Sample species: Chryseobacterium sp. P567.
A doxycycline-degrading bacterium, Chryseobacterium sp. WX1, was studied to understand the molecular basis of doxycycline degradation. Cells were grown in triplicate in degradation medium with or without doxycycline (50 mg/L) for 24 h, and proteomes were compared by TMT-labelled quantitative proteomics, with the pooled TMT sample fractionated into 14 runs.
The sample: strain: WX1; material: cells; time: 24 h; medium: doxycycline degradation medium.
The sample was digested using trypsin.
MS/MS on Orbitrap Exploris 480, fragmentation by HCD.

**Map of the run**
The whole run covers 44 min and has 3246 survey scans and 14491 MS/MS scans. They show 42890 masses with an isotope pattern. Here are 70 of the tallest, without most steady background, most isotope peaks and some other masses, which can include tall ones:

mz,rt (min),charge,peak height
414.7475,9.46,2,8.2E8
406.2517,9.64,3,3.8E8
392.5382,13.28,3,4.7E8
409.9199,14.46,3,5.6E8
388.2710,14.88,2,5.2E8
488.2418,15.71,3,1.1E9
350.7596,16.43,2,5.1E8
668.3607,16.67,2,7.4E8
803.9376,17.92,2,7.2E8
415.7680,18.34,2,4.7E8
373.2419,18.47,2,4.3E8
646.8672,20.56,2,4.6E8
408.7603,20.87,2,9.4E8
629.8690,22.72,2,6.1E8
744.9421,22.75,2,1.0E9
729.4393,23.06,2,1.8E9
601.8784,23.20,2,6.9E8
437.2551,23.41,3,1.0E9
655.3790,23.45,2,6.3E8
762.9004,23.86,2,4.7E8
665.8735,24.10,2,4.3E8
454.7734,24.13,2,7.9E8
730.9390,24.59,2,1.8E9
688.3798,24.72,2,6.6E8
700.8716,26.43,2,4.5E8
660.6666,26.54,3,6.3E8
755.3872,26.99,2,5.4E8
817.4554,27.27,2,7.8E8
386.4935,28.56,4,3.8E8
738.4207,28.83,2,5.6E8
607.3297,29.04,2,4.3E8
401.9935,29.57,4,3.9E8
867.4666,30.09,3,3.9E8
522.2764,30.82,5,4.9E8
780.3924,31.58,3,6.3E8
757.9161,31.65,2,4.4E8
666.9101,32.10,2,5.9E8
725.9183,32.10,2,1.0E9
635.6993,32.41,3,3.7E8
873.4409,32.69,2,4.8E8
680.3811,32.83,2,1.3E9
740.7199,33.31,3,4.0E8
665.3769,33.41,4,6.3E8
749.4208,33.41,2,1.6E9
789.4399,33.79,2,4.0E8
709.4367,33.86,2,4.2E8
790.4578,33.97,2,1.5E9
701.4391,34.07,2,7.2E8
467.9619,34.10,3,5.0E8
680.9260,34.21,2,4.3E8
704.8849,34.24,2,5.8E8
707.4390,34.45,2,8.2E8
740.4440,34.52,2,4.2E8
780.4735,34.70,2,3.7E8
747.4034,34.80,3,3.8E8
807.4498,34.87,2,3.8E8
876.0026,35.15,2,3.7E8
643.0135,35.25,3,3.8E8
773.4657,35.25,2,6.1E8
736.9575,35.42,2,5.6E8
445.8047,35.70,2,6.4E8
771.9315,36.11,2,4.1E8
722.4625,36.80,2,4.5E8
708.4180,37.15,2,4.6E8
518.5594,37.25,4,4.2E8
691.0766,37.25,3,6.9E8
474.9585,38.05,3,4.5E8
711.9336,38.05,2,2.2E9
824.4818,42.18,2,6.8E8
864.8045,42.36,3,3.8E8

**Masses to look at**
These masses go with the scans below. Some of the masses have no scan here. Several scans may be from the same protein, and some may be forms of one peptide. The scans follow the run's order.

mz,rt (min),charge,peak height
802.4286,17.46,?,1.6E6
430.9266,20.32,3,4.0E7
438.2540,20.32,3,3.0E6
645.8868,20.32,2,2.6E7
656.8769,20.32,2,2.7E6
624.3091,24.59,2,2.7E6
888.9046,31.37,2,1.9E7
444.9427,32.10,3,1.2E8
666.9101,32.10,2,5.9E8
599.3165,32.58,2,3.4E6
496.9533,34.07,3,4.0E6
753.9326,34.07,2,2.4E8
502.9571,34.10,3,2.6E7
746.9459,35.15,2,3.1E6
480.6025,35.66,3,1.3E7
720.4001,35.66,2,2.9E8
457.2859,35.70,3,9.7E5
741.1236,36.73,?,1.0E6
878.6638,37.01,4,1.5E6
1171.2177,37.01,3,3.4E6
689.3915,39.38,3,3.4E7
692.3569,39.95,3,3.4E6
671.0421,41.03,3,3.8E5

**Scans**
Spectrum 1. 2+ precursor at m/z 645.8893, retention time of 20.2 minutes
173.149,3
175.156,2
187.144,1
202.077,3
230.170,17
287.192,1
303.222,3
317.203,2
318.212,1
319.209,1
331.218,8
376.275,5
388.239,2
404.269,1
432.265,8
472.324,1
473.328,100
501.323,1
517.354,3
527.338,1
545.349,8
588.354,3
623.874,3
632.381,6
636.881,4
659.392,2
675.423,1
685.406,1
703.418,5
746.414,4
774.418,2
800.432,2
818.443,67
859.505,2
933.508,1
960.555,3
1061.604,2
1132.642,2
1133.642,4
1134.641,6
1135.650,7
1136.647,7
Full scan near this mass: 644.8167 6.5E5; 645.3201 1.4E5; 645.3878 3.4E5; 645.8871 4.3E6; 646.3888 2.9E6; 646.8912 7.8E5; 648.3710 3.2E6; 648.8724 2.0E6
Fragment ions:
- 376.275: y1
- 473.328: y2
- 588.354: y3
- 659.392: y4
- 859.505: y6
- 960.555: y7
- 331.218: b1
- 432.265: b2
- 545.349: b3
- 632.381: b4
- 703.418: b5
- 818.443: b6
- 527.338: b3-H2O
- 685.406: b5-H2O
- 800.432: b6-H2O
- 303.222: a1
- 404.269: a2
- 517.354: a3
- 675.423: a5
- 636.881: precursor-H2O++
- 230.170: cleaved tag
Putative peptide: [TMT6plex]-TTLSADPK[TMT6plex]
How sure: 0.99

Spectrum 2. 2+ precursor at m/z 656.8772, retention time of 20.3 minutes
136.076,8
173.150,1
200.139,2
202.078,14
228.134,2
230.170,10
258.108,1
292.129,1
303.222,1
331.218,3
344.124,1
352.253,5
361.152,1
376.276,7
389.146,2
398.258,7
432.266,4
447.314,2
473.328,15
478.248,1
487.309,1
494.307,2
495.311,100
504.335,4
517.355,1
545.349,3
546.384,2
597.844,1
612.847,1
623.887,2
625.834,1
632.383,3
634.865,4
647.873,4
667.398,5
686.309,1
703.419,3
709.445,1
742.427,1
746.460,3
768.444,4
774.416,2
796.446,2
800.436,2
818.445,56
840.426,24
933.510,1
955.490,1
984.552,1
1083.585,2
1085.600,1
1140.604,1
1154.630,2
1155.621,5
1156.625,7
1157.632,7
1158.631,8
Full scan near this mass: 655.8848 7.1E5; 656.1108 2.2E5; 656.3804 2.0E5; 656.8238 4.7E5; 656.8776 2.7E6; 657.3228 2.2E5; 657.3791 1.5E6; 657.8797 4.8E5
Compared with scan 1, this peptide measures about 21.98 Da heavier. Recurring here: that scan's b1, b2, b3, b4, b5, y1 and y2. Moved by the same mass: scan 1's b6 to 840.426.
Fragment ions:
- 376.276: y1
- 473.328: y2
- 331.218: b1
- 432.266: b2
- 545.349: b3
- 632.383: b4
- 703.419: b5
- 840.426: b6
- 303.222: a1
- 517.355: a3
- 647.873: precursor-H2O++
- 230.170: cleaved tag
Putative peptide: [TMT6plex]-TTLSADPK[TMT6plex] plus a sodium ion in place of a proton (+21.982 Da), site not determined
How sure: 0.90

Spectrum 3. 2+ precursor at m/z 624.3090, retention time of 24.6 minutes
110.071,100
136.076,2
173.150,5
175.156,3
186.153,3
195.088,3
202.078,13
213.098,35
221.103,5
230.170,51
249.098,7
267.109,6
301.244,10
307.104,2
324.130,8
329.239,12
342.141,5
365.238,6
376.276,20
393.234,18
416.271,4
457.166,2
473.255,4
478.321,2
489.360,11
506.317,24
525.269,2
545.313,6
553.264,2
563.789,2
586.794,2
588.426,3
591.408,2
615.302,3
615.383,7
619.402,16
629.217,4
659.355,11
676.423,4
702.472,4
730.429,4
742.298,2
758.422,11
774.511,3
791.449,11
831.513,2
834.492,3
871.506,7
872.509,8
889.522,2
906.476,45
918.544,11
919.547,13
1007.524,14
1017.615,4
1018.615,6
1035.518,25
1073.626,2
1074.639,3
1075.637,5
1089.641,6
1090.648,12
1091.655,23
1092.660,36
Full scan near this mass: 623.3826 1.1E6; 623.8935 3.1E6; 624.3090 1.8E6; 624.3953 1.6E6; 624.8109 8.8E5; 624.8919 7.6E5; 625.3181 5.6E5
Fragment ions:
- 213.098: y2
- 342.141: y3
- 457.166: y4
- 629.217: y6
- 742.298: y7
- 393.234: b1
- 506.317: b2
- 619.402: b3
- 676.423: b4
- 791.449: b5
- 906.476: b6
- 1035.518: b7
- 586.794: b8++
- 195.088: y2-H2O
- 324.130: y3-H2O
- 365.238: a1
- 478.321: a2
- 591.408: a3
- 1007.524: a7
- 615.302: precursor-H2O++
- 249.098: internal EH-H2O
- 267.109: internal EH
- 110.071: H immonium
- 136.076: Y immonium
- 230.170: cleaved tag
Putative peptide: [TMT6plex]-YLIGDDEHG
How sure: 0.99

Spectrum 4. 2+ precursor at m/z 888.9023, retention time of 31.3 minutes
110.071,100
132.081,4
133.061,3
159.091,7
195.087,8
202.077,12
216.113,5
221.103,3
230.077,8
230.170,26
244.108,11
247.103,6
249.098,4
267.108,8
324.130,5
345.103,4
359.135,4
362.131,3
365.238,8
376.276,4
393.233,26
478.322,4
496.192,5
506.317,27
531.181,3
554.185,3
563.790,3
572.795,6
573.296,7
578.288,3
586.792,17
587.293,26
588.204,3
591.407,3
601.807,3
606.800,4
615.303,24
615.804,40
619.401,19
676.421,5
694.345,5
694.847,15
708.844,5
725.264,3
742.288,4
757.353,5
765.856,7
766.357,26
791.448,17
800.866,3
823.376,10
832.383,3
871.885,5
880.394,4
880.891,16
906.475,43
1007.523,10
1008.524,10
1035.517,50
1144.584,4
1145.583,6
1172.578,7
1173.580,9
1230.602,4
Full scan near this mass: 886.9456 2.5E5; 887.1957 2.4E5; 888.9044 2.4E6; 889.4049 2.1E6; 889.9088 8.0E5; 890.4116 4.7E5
Against scan 3, this peptide measures about 529.19 Da heavier. Shared peaks include scan 3's b1, b2, b3, b4, b5, b6, b7 and b8++. Shifted by that mass: that scan's y2 to 742.288 (y6 here).
Fragment ions:
- 133.061: y1
- 247.103: y2
- 362.131: y3
- 742.288: y6
- 393.233: b1
- 506.317: b2
- 619.401: b3
- 676.421: b4
- 791.448: b5
- 906.475: b6
- 1035.517: b7
- 1172.578: b8
- 586.792: b8++
- 615.303: b9++
- 765.856: b11++
- 230.077: y2-NH3
- 345.103: y3-NH3
- 531.181: y4-NH3
- 588.204: y5-NH3
- 725.264: y6-NH3
- 365.238: a1
- 478.322: a2
- 591.407: a3
- 1007.523: a7
- 1144.584: a8
- 880.394: precursor-NH3++
- 195.087: internal HG
- 216.113: internal GW-CO
- 244.108: internal GW
- 249.098: internal EH-H2O
- 267.108: internal EH
- 324.130: internal EHG
- 359.135: internal GWD
- 496.192: internal HGWD
- 110.071: H immonium
- 159.091: W immonium
- 230.170: cleaved tag
- 1008.524: a7 M+1
- 1145.583: a8 M+1
- 1173.580: b8 M+1
Putative peptide: [TMT6plex]-YLIGDDEHGWDNN
How sure: 0.99

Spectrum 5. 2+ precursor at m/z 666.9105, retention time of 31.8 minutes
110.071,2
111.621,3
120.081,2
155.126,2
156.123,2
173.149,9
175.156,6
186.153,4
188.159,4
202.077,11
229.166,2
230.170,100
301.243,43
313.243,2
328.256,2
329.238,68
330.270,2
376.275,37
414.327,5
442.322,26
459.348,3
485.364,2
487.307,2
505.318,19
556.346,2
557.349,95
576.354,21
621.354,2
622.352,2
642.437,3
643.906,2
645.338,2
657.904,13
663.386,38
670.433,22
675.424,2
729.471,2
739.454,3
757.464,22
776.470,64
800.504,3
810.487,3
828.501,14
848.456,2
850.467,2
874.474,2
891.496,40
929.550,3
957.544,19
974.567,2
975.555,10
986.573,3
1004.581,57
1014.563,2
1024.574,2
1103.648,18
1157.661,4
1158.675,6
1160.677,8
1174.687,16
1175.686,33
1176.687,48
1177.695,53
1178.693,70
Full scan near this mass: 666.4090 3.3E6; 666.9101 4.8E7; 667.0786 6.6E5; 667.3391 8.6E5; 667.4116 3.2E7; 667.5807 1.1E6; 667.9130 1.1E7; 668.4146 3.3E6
Fragment ions:
- 376.275: y1
- 505.318: y2
- 576.354: y3
- 663.386: y4
- 776.470: y5
- 891.496: y6
- 1004.581: y7
- 329.238: b1
- 442.322: b2
- 557.349: b3
- 670.433: b4
- 757.464: b5
- 828.501: b6
- 957.544: b7
- 487.307: y2-H2O
- 874.474: y6-NH3
- 986.573: y7-H2O
- 739.454: b5-H2O
- 810.487: b6-H2O
- 301.243: a1
- 414.327: a2
- 642.437: a4
- 729.471: a5
- 800.504: a6
- 929.550: a7
- 657.904: precursor-H2O++
- 230.170: cleaved tag
Putative peptide: [TMT6plex]-VIDLSAEK[TMT6plex]
How sure: 0.99

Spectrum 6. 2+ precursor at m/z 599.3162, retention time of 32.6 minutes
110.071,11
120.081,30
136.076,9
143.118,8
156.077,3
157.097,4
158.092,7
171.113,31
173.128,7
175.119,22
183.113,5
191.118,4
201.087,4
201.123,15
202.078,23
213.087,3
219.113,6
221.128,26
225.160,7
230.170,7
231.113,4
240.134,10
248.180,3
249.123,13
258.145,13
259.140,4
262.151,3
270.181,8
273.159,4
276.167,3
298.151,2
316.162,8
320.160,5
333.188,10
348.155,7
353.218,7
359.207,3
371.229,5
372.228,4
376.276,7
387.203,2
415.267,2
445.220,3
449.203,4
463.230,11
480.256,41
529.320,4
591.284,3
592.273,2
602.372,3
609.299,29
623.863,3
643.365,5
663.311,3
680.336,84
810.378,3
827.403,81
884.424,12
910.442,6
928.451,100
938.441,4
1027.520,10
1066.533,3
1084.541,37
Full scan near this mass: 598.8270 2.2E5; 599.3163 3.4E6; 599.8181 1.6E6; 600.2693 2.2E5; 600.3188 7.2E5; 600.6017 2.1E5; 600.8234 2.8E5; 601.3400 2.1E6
Fragment ions:
- 175.119: y1
- 276.167: y2
- 333.188: y3
- 480.256: y4
- 609.299: y5
- 680.336: y6
- 827.403: y7
- 928.451: y8
- 1027.520: y9
- 1084.541: y10
- 171.113: b2
- 270.181: b3
- 371.229: b4
- 158.092: y1-NH3
- 259.140: y2-NH3
- 316.162: y3-NH3
- 463.230: y4-NH3
- 591.284: y5-H2O
- 592.273: y5-NH3
- 663.311: y6-NH3
- 810.378: y7-NH3
- 910.442: y8-H2O
- 1066.533: y10-H2O
- 353.218: b4-H2O
- 143.118: a2
- 157.097: internal GV
- 173.128: internal VT-CO
- 183.113: internal VT-H2O
- 191.118: internal FA-CO
- 201.087: internal AE
- 201.123: internal VT
- 219.113: internal FA
- 221.128: internal TF-CO
- 231.113: internal TF-H2O
- 240.134: internal GVT-H2O
- 249.123: internal TF
- 258.145: internal GVT
- 320.160: internal TFA
- 348.155: internal FAE
- 449.203: internal TFAE
- 120.081: F immonium
Putative peptide: LGVTFAEFGTR
How sure: 0.99

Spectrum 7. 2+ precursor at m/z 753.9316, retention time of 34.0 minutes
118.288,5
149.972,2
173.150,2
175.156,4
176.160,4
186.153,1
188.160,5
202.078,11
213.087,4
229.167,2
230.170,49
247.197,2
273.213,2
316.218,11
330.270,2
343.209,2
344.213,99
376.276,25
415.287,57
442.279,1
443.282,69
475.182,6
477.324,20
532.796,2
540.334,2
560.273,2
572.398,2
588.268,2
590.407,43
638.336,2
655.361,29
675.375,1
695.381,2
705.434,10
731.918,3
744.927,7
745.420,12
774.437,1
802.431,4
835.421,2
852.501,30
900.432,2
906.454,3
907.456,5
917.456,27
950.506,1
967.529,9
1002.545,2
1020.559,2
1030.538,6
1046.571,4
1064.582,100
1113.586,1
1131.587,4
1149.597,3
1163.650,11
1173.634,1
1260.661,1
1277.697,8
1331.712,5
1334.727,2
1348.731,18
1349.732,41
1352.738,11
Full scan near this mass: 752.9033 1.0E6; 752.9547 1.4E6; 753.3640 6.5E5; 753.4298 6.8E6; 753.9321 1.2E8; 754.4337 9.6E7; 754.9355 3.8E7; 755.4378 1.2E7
Fragment ions:
- 376.276: y1
- 477.324: y2
- 590.407: y3
- 705.434: y4
- 852.501: y5
- 967.529: y6
- 1064.582: y7
- 532.796: y7++
- 1163.650: y8
- 344.213: b1
- 443.282: b2
- 540.334: b3
- 655.361: b4
- 802.431: b5
- 917.456: b6
- 1030.538: b7
- 1131.587: b8
- 572.398: y3-H2O
- 950.506: y6-NH3
- 1046.571: y7-H2O
- 638.336: b4-NH3
- 900.432: b6-NH3
- 1113.586: b8-H2O
- 316.218: a1
- 415.287: a2
- 774.437: a5
- 1002.545: a7
- 744.927: precursor-H2O++
- 745.420: precursor-NH3++
- 213.087: internal PD
- 475.182: internal PDFD
- 588.268: internal PDFDL
- 230.170: cleaved tag
Putative peptide: [TMT6plex]-NVPDFDLTK[TMT6plex]
How sure: 0.99

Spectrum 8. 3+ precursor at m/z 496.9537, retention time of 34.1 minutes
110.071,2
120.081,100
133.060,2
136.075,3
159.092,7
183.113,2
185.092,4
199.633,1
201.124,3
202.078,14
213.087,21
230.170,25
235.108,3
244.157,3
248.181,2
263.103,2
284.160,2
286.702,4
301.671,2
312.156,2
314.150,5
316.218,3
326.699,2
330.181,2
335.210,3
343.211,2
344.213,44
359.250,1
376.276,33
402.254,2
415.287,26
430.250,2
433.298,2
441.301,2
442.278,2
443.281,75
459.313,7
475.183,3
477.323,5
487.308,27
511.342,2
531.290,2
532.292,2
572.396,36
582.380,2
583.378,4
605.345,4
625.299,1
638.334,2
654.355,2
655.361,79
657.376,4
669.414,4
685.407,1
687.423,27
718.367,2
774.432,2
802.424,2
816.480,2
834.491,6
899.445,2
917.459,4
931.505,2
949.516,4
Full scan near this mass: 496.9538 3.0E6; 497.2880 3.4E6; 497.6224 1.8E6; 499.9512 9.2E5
Relative to scan 7, the neutral mass is about 18.01 Da lighter. Recurring here: scan 7's b1, b2, b4, b5, b6 and y1. Shifted by that mass: scan 7's y2 to 459.313, y3 to 572.396, y4 to 687.423, y5 to 834.491, y6 to 949.516.
Fragment ions:
- 376.276: y1
- 459.313: y2
- 572.396: y3
- 286.702: y3++
- 687.423: y4
- 834.491: y5
- 949.516: y6
- 344.213: b1
- 443.281: b2
- 655.361: b4
- 802.424: b5
- 917.459: b6
- 359.250: y1-NH3
- 441.301: y2-H2O
- 669.414: y4-H2O
- 335.210: y4-H2O++
- 816.480: y5-H2O
- 931.505: y6-H2O
- 638.334: b4-NH3
- 899.445: b6-H2O
- 316.218: a1
- 415.287: a2
- 774.432: a5
- 185.092: internal PD-CO
- 213.087: internal PD
- 235.108: internal DF-CO
- 263.103: internal DF
- 312.156: internal VPD
- 475.183: internal PDFD
- 120.081: F immonium
- 230.170: cleaved tag
Putative peptide: [TMT6plex]-NVPDFDLT[Dehydrated]K[TMT6plex]
How sure: 0.90

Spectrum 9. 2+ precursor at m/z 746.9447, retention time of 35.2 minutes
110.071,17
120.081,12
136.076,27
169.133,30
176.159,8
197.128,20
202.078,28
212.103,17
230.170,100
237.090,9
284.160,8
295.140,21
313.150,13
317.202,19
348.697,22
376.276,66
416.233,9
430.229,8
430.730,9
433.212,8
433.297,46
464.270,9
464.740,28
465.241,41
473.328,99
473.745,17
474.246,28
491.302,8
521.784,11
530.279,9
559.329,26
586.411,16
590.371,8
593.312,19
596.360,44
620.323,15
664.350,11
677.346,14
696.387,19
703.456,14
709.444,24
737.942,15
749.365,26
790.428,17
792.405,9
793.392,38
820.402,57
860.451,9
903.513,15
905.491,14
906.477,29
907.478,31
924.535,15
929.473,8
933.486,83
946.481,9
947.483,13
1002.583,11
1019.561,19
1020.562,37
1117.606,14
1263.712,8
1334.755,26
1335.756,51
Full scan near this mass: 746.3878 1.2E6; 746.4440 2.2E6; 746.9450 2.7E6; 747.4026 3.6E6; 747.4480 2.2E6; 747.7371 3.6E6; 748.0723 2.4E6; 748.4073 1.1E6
Fragment ions:
- 376.276: y1
- 491.302: y2
- 590.371: y3
- 703.456: y4
- 416.233: b2
- 530.279: b3
- 677.346: b4
- 790.428: b5
- 903.513: b6
- 1002.583: b7
- 1117.606: b8
- 737.942: precursor-H2O++
- 120.081: F immonium
- 230.170: cleaved tag
Putative peptide: [TMT6plex]-GENFILVDK[TMT6plex]
How sure: 0.90
Probable second peptide in the scan: [TMT6plex]-QFDEALPNTAGSALYGK[TMT6plex], charge 3, m/z 747.40; its peaks: y2 433.297, y3 596.360, b3 620.323, y4 709.444, b4 749.365, b5 820.402, y7 924.535, b6 933.486

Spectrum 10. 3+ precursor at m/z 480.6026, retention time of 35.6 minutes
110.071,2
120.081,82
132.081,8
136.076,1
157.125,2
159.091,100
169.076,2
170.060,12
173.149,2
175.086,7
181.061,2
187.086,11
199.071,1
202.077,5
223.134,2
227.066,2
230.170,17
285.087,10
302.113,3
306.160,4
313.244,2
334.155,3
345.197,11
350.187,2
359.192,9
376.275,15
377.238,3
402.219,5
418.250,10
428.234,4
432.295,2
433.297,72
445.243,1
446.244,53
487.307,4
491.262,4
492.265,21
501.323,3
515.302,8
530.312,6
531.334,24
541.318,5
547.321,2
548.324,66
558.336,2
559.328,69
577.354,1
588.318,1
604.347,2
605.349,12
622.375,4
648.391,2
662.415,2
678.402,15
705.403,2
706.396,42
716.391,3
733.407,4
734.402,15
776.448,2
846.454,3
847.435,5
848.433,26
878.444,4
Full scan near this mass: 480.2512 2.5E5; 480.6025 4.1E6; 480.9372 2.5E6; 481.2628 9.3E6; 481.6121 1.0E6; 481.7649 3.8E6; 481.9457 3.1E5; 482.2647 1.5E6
Fragment ions:
- 376.275: y1
- 433.297: y2
- 548.324: y3
- 734.402: y4
- 345.197: b1
- 446.244: b2
- 559.328: b3
- 706.396: b4
- 530.312: y3-H2O
- 716.391: y4-H2O
- 359.192: y4-NH3++
- 428.234: b2-H2O
- 541.318: b3-H2O
- 418.250: a2
- 531.334: a3
- 678.402: a4
- 302.113: internal WD
- 306.160: internal FW-CO
- 334.155: internal FW
- 120.081: F immonium
- 159.091: W immonium
- 230.170: cleaved tag
Putative peptide: [TMT6plex]-DTIFWDGK[TMT6plex]
How sure: 0.99

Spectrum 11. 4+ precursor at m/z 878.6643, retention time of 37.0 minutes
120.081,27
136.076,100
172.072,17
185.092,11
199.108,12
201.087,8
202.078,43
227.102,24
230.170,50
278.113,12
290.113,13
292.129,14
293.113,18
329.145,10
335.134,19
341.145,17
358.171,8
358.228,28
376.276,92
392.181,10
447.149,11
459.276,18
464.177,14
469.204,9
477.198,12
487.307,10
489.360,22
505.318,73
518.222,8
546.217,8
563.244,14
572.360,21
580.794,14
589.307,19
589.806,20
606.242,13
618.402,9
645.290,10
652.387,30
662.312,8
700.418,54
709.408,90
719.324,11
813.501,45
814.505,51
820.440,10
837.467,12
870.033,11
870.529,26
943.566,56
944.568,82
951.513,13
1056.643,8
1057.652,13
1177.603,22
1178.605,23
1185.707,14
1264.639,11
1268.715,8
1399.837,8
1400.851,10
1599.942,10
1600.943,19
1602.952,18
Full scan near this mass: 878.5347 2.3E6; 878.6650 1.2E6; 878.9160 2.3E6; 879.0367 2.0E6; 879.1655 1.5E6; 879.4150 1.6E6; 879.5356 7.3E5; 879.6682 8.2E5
Fragment ions:
- 376.276: y1
- 505.318: y2
- 652.387: y3
- 709.408: y4
- 837.467: y5
- 951.513: y6
- 1177.603: y8
- 589.307: y8++
- 1264.639: y9
- 172.072: b2
- 335.134: b3
- 464.177: b4
- 563.244: b5
- 662.312: b6
- 487.307: y2-H2O
- 820.440: y5-NH3
- 580.794: y8-NH3++
- 447.149: b4-NH3
- 546.217: b5-NH3
- 645.290: b6-NH3
- 185.092: internal PS
- 199.108: internal PE-CO
- 201.087: internal AE
- 227.102: internal PE
- 278.113: internal NY
- 292.129: internal YQ
- 293.113: internal YE
- 329.145: internal QAE
- 341.145: internal PEN
- 392.181: internal YEV
- 469.204: internal PENQ
- 477.198: internal PSYE
- 606.242: internal PSYEE
- 719.324: internal PSYEEL
- 120.081: F immonium
- 136.076: Y immonium
- 230.170: cleaved tag
- 589.806: y8++ M+1
- 1178.605: y8 M+1
Putative peptide: GNYEVVYNPSYEELYQAEVSPENQGFEK[TMT6plex]
How sure: 0.90

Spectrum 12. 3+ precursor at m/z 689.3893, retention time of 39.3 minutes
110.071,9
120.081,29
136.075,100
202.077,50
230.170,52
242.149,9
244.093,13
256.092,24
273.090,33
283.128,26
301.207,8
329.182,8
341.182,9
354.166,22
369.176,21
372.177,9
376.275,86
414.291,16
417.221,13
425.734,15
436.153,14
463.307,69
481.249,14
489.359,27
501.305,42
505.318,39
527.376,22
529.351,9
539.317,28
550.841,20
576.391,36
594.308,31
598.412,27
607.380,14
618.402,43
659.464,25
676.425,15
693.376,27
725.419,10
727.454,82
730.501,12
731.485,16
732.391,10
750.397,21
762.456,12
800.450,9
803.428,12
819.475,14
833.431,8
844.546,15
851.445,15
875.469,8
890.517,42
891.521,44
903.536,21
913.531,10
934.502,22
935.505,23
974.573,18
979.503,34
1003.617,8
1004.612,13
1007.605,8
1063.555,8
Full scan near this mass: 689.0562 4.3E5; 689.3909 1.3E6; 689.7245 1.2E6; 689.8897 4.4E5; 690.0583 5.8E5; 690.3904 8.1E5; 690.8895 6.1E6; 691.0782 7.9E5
Fragment ions:
- 376.275: y1
- 505.318: y2
- 618.402: y3
- 731.485: y4
- 903.536: y6
- 974.573: y7
- 594.308: b3
- 693.376: b4
- 750.397: b5
- 851.445: b6
- 979.503: b7
- 732.391: b5-H2O
- 833.431: b6-H2O
- 242.149: internal IAG
- 244.093: internal AGD
- 136.075: Y immonium
- 230.170: cleaved tag
Putative peptide: [TMT6plex]-YSNVGTQIAGDILEK[TMT6plex]
How sure: 0.99

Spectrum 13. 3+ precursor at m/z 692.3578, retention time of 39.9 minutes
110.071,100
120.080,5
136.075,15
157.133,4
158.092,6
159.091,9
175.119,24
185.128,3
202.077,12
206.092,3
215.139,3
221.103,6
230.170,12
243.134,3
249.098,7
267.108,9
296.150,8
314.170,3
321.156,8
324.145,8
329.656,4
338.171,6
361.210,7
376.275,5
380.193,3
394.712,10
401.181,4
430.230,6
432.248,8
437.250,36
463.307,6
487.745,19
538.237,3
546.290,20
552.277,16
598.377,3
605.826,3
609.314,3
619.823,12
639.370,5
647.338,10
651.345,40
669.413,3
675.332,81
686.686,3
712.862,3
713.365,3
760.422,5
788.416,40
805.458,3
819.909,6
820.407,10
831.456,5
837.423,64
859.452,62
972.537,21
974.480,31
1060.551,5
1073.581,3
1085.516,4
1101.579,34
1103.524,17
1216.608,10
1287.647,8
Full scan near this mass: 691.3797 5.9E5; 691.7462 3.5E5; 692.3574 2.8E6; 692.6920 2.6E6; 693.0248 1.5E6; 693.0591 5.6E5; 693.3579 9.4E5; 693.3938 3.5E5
Fragment ions:
- 175.119: y1
- 437.250: y3
- 552.277: y4
- 651.345: y5
- 837.423: y6
- 974.480: y7
- 487.745: y7++
- 1103.524: y8
- 1216.608: y9
- 1287.647: y10
- 361.210: b1
- 432.248: b2
- 546.290: b3
- 675.332: b4
- 788.416: b5
- 859.452: b6
- 972.537: b7
- 1101.579: b8
- 619.823: b9++
- 712.862: b10++
- 819.909: b12++
- 158.092: y1-NH3
- 321.156: y2-NH3
- 1085.516: y8-H2O
- 647.338: a4
- 760.422: a5
- 831.456: a6
- 1073.581: a8
- 686.686: precursor-NH3+++
- 157.133: internal LA-CO
- 185.128: internal LA
- 215.139: internal EL-CO
- 243.134: internal EL
- 249.098: internal EH-H2O
- 267.108: internal EH
- 296.150: internal HW-CO
- 314.170: internal ELA
- 324.145: internal HW
- 380.193: internal LEH
- 401.181: internal WVD
- 538.237: internal HWVD
- 110.071: H immonium
- 136.075: Y immonium
- 159.091: W immonium
- 230.170: cleaved tag
- 713.365: b10++ M+1
- 820.407: b12++ M+1
Putative peptide: [TMT6plex]-MANELALEHWVDVYR
How sure: 0.99

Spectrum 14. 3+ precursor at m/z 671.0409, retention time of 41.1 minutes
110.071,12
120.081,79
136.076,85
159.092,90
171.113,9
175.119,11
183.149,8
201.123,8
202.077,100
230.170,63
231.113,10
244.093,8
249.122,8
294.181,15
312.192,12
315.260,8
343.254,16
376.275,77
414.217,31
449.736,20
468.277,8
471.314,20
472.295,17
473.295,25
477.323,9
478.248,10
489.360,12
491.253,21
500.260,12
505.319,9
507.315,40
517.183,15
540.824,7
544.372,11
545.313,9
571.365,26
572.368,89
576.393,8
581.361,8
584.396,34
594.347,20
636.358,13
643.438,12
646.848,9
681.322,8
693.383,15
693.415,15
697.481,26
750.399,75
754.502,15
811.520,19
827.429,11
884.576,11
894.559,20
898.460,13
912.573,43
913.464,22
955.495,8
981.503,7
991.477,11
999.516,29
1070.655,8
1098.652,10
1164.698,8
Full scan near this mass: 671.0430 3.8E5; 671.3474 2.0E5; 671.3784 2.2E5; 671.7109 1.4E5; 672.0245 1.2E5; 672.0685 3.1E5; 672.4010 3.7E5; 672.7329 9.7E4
Fragment ions:
- 376.275: y1
- 507.315: y2
- 636.358: y3
- 693.383: y4
- 750.399: y5
- 913.464: y6
- 343.254: b1
- 471.314: b2
- 584.396: b3
- 697.481: b4
- 754.502: b5
- 811.520: b6
- 912.573: b7
- 1098.652: b8
- 894.559: b7-H2O
- 315.260: a1
- 884.576: a7
- 1070.655: a8
- 171.113: internal IG
- 244.093: internal GGE
- 136.076: Y immonium
- 159.092: W immonium
- 230.170: cleaved tag
Putative peptide: [TMT6plex]-LQIIGGTWYGGEMK[TMT6plex]
How sure: 0.99

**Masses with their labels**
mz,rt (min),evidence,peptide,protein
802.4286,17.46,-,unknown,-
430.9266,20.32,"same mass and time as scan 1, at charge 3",[TMT6plex]-TTLSADPK[TMT6plex],pckA
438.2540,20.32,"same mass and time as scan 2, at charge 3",[TMT6plex]-TTLSADPK[TMT6plex] + a sodium ion in place of a proton (+21.982 Da) (site open),pckA
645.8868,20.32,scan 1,[TMT6plex]-TTLSADPK[TMT6plex],pckA
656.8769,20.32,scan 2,[TMT6plex]-TTLSADPK[TMT6plex] + a sodium ion in place of a proton (+21.982 Da) (site open),pckA
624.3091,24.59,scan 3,[TMT6plex]-YLIGDDEHG,pckA
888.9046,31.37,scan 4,[TMT6plex]-YLIGDDEHGWDNN,pckA
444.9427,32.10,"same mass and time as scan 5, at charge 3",[TMT6plex]-VIDLSAEK[TMT6plex],pckA
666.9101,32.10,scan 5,[TMT6plex]-VIDLSAEK[TMT6plex],pckA
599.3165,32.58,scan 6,LGVTFAEFGTR,pncB
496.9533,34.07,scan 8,[TMT6plex]-NVPDFDLT[Dehydrated]K[TMT6plex],fabZ
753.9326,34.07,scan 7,[TMT6plex]-NVPDFDLTK[TMT6plex],fabZ
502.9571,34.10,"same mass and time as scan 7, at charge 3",[TMT6plex]-NVPDFDLTK[TMT6plex],fabZ
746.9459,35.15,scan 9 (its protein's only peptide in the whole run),[TMT6plex]-GENFILVDK[TMT6plex],DUF6759 domain-containing protein (A0A411DHV6) (rests on one peptide)
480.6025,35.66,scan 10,[TMT6plex]-DTIFWDGK[TMT6plex],pckA
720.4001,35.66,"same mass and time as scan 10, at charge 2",[TMT6plex]-DTIFWDGK[TMT6plex],pckA
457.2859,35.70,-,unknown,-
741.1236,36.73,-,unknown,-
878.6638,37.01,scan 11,GNYEVVYNPSYEELYQAEVSPENQGFEK[TMT6plex],pckA
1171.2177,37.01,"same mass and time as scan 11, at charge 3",GNYEVVYNPSYEELYQAEVSPENQGFEK[TMT6plex],pckA
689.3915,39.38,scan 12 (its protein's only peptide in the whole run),[TMT6plex]-YSNVGTQIAGDILEK[TMT6plex],Class A beta-lactamase-related serine hydrolase (A0A411DIZ3) (rests on one peptide)
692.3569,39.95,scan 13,[TMT6plex]-MANELALEHWVDVYR,pncB
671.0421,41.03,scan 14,[TMT6plex]-LQIIGGTWYGGEMK[TMT6plex],pckA

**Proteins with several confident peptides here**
- Scans 1, 2, 3, 4, 5, 10, 11 and 14: 7 peptides of Phosphoenolpyruvate carboxykinase (ATP) (pckA, A0A411DR61, Chryseobacterium indologenes). These scans cover residues 17-44, 78-85, 194-207, 250-257, 259-271 and 284-291 of its 538 residues.
- Scans 6 and 13: 2 peptides of Nicotinate phosphoribosyltransferase (pncB, A0A411DNK0, Chryseobacterium indologenes). These scans cover residues 160-170 and 229-243 of its 392 residues.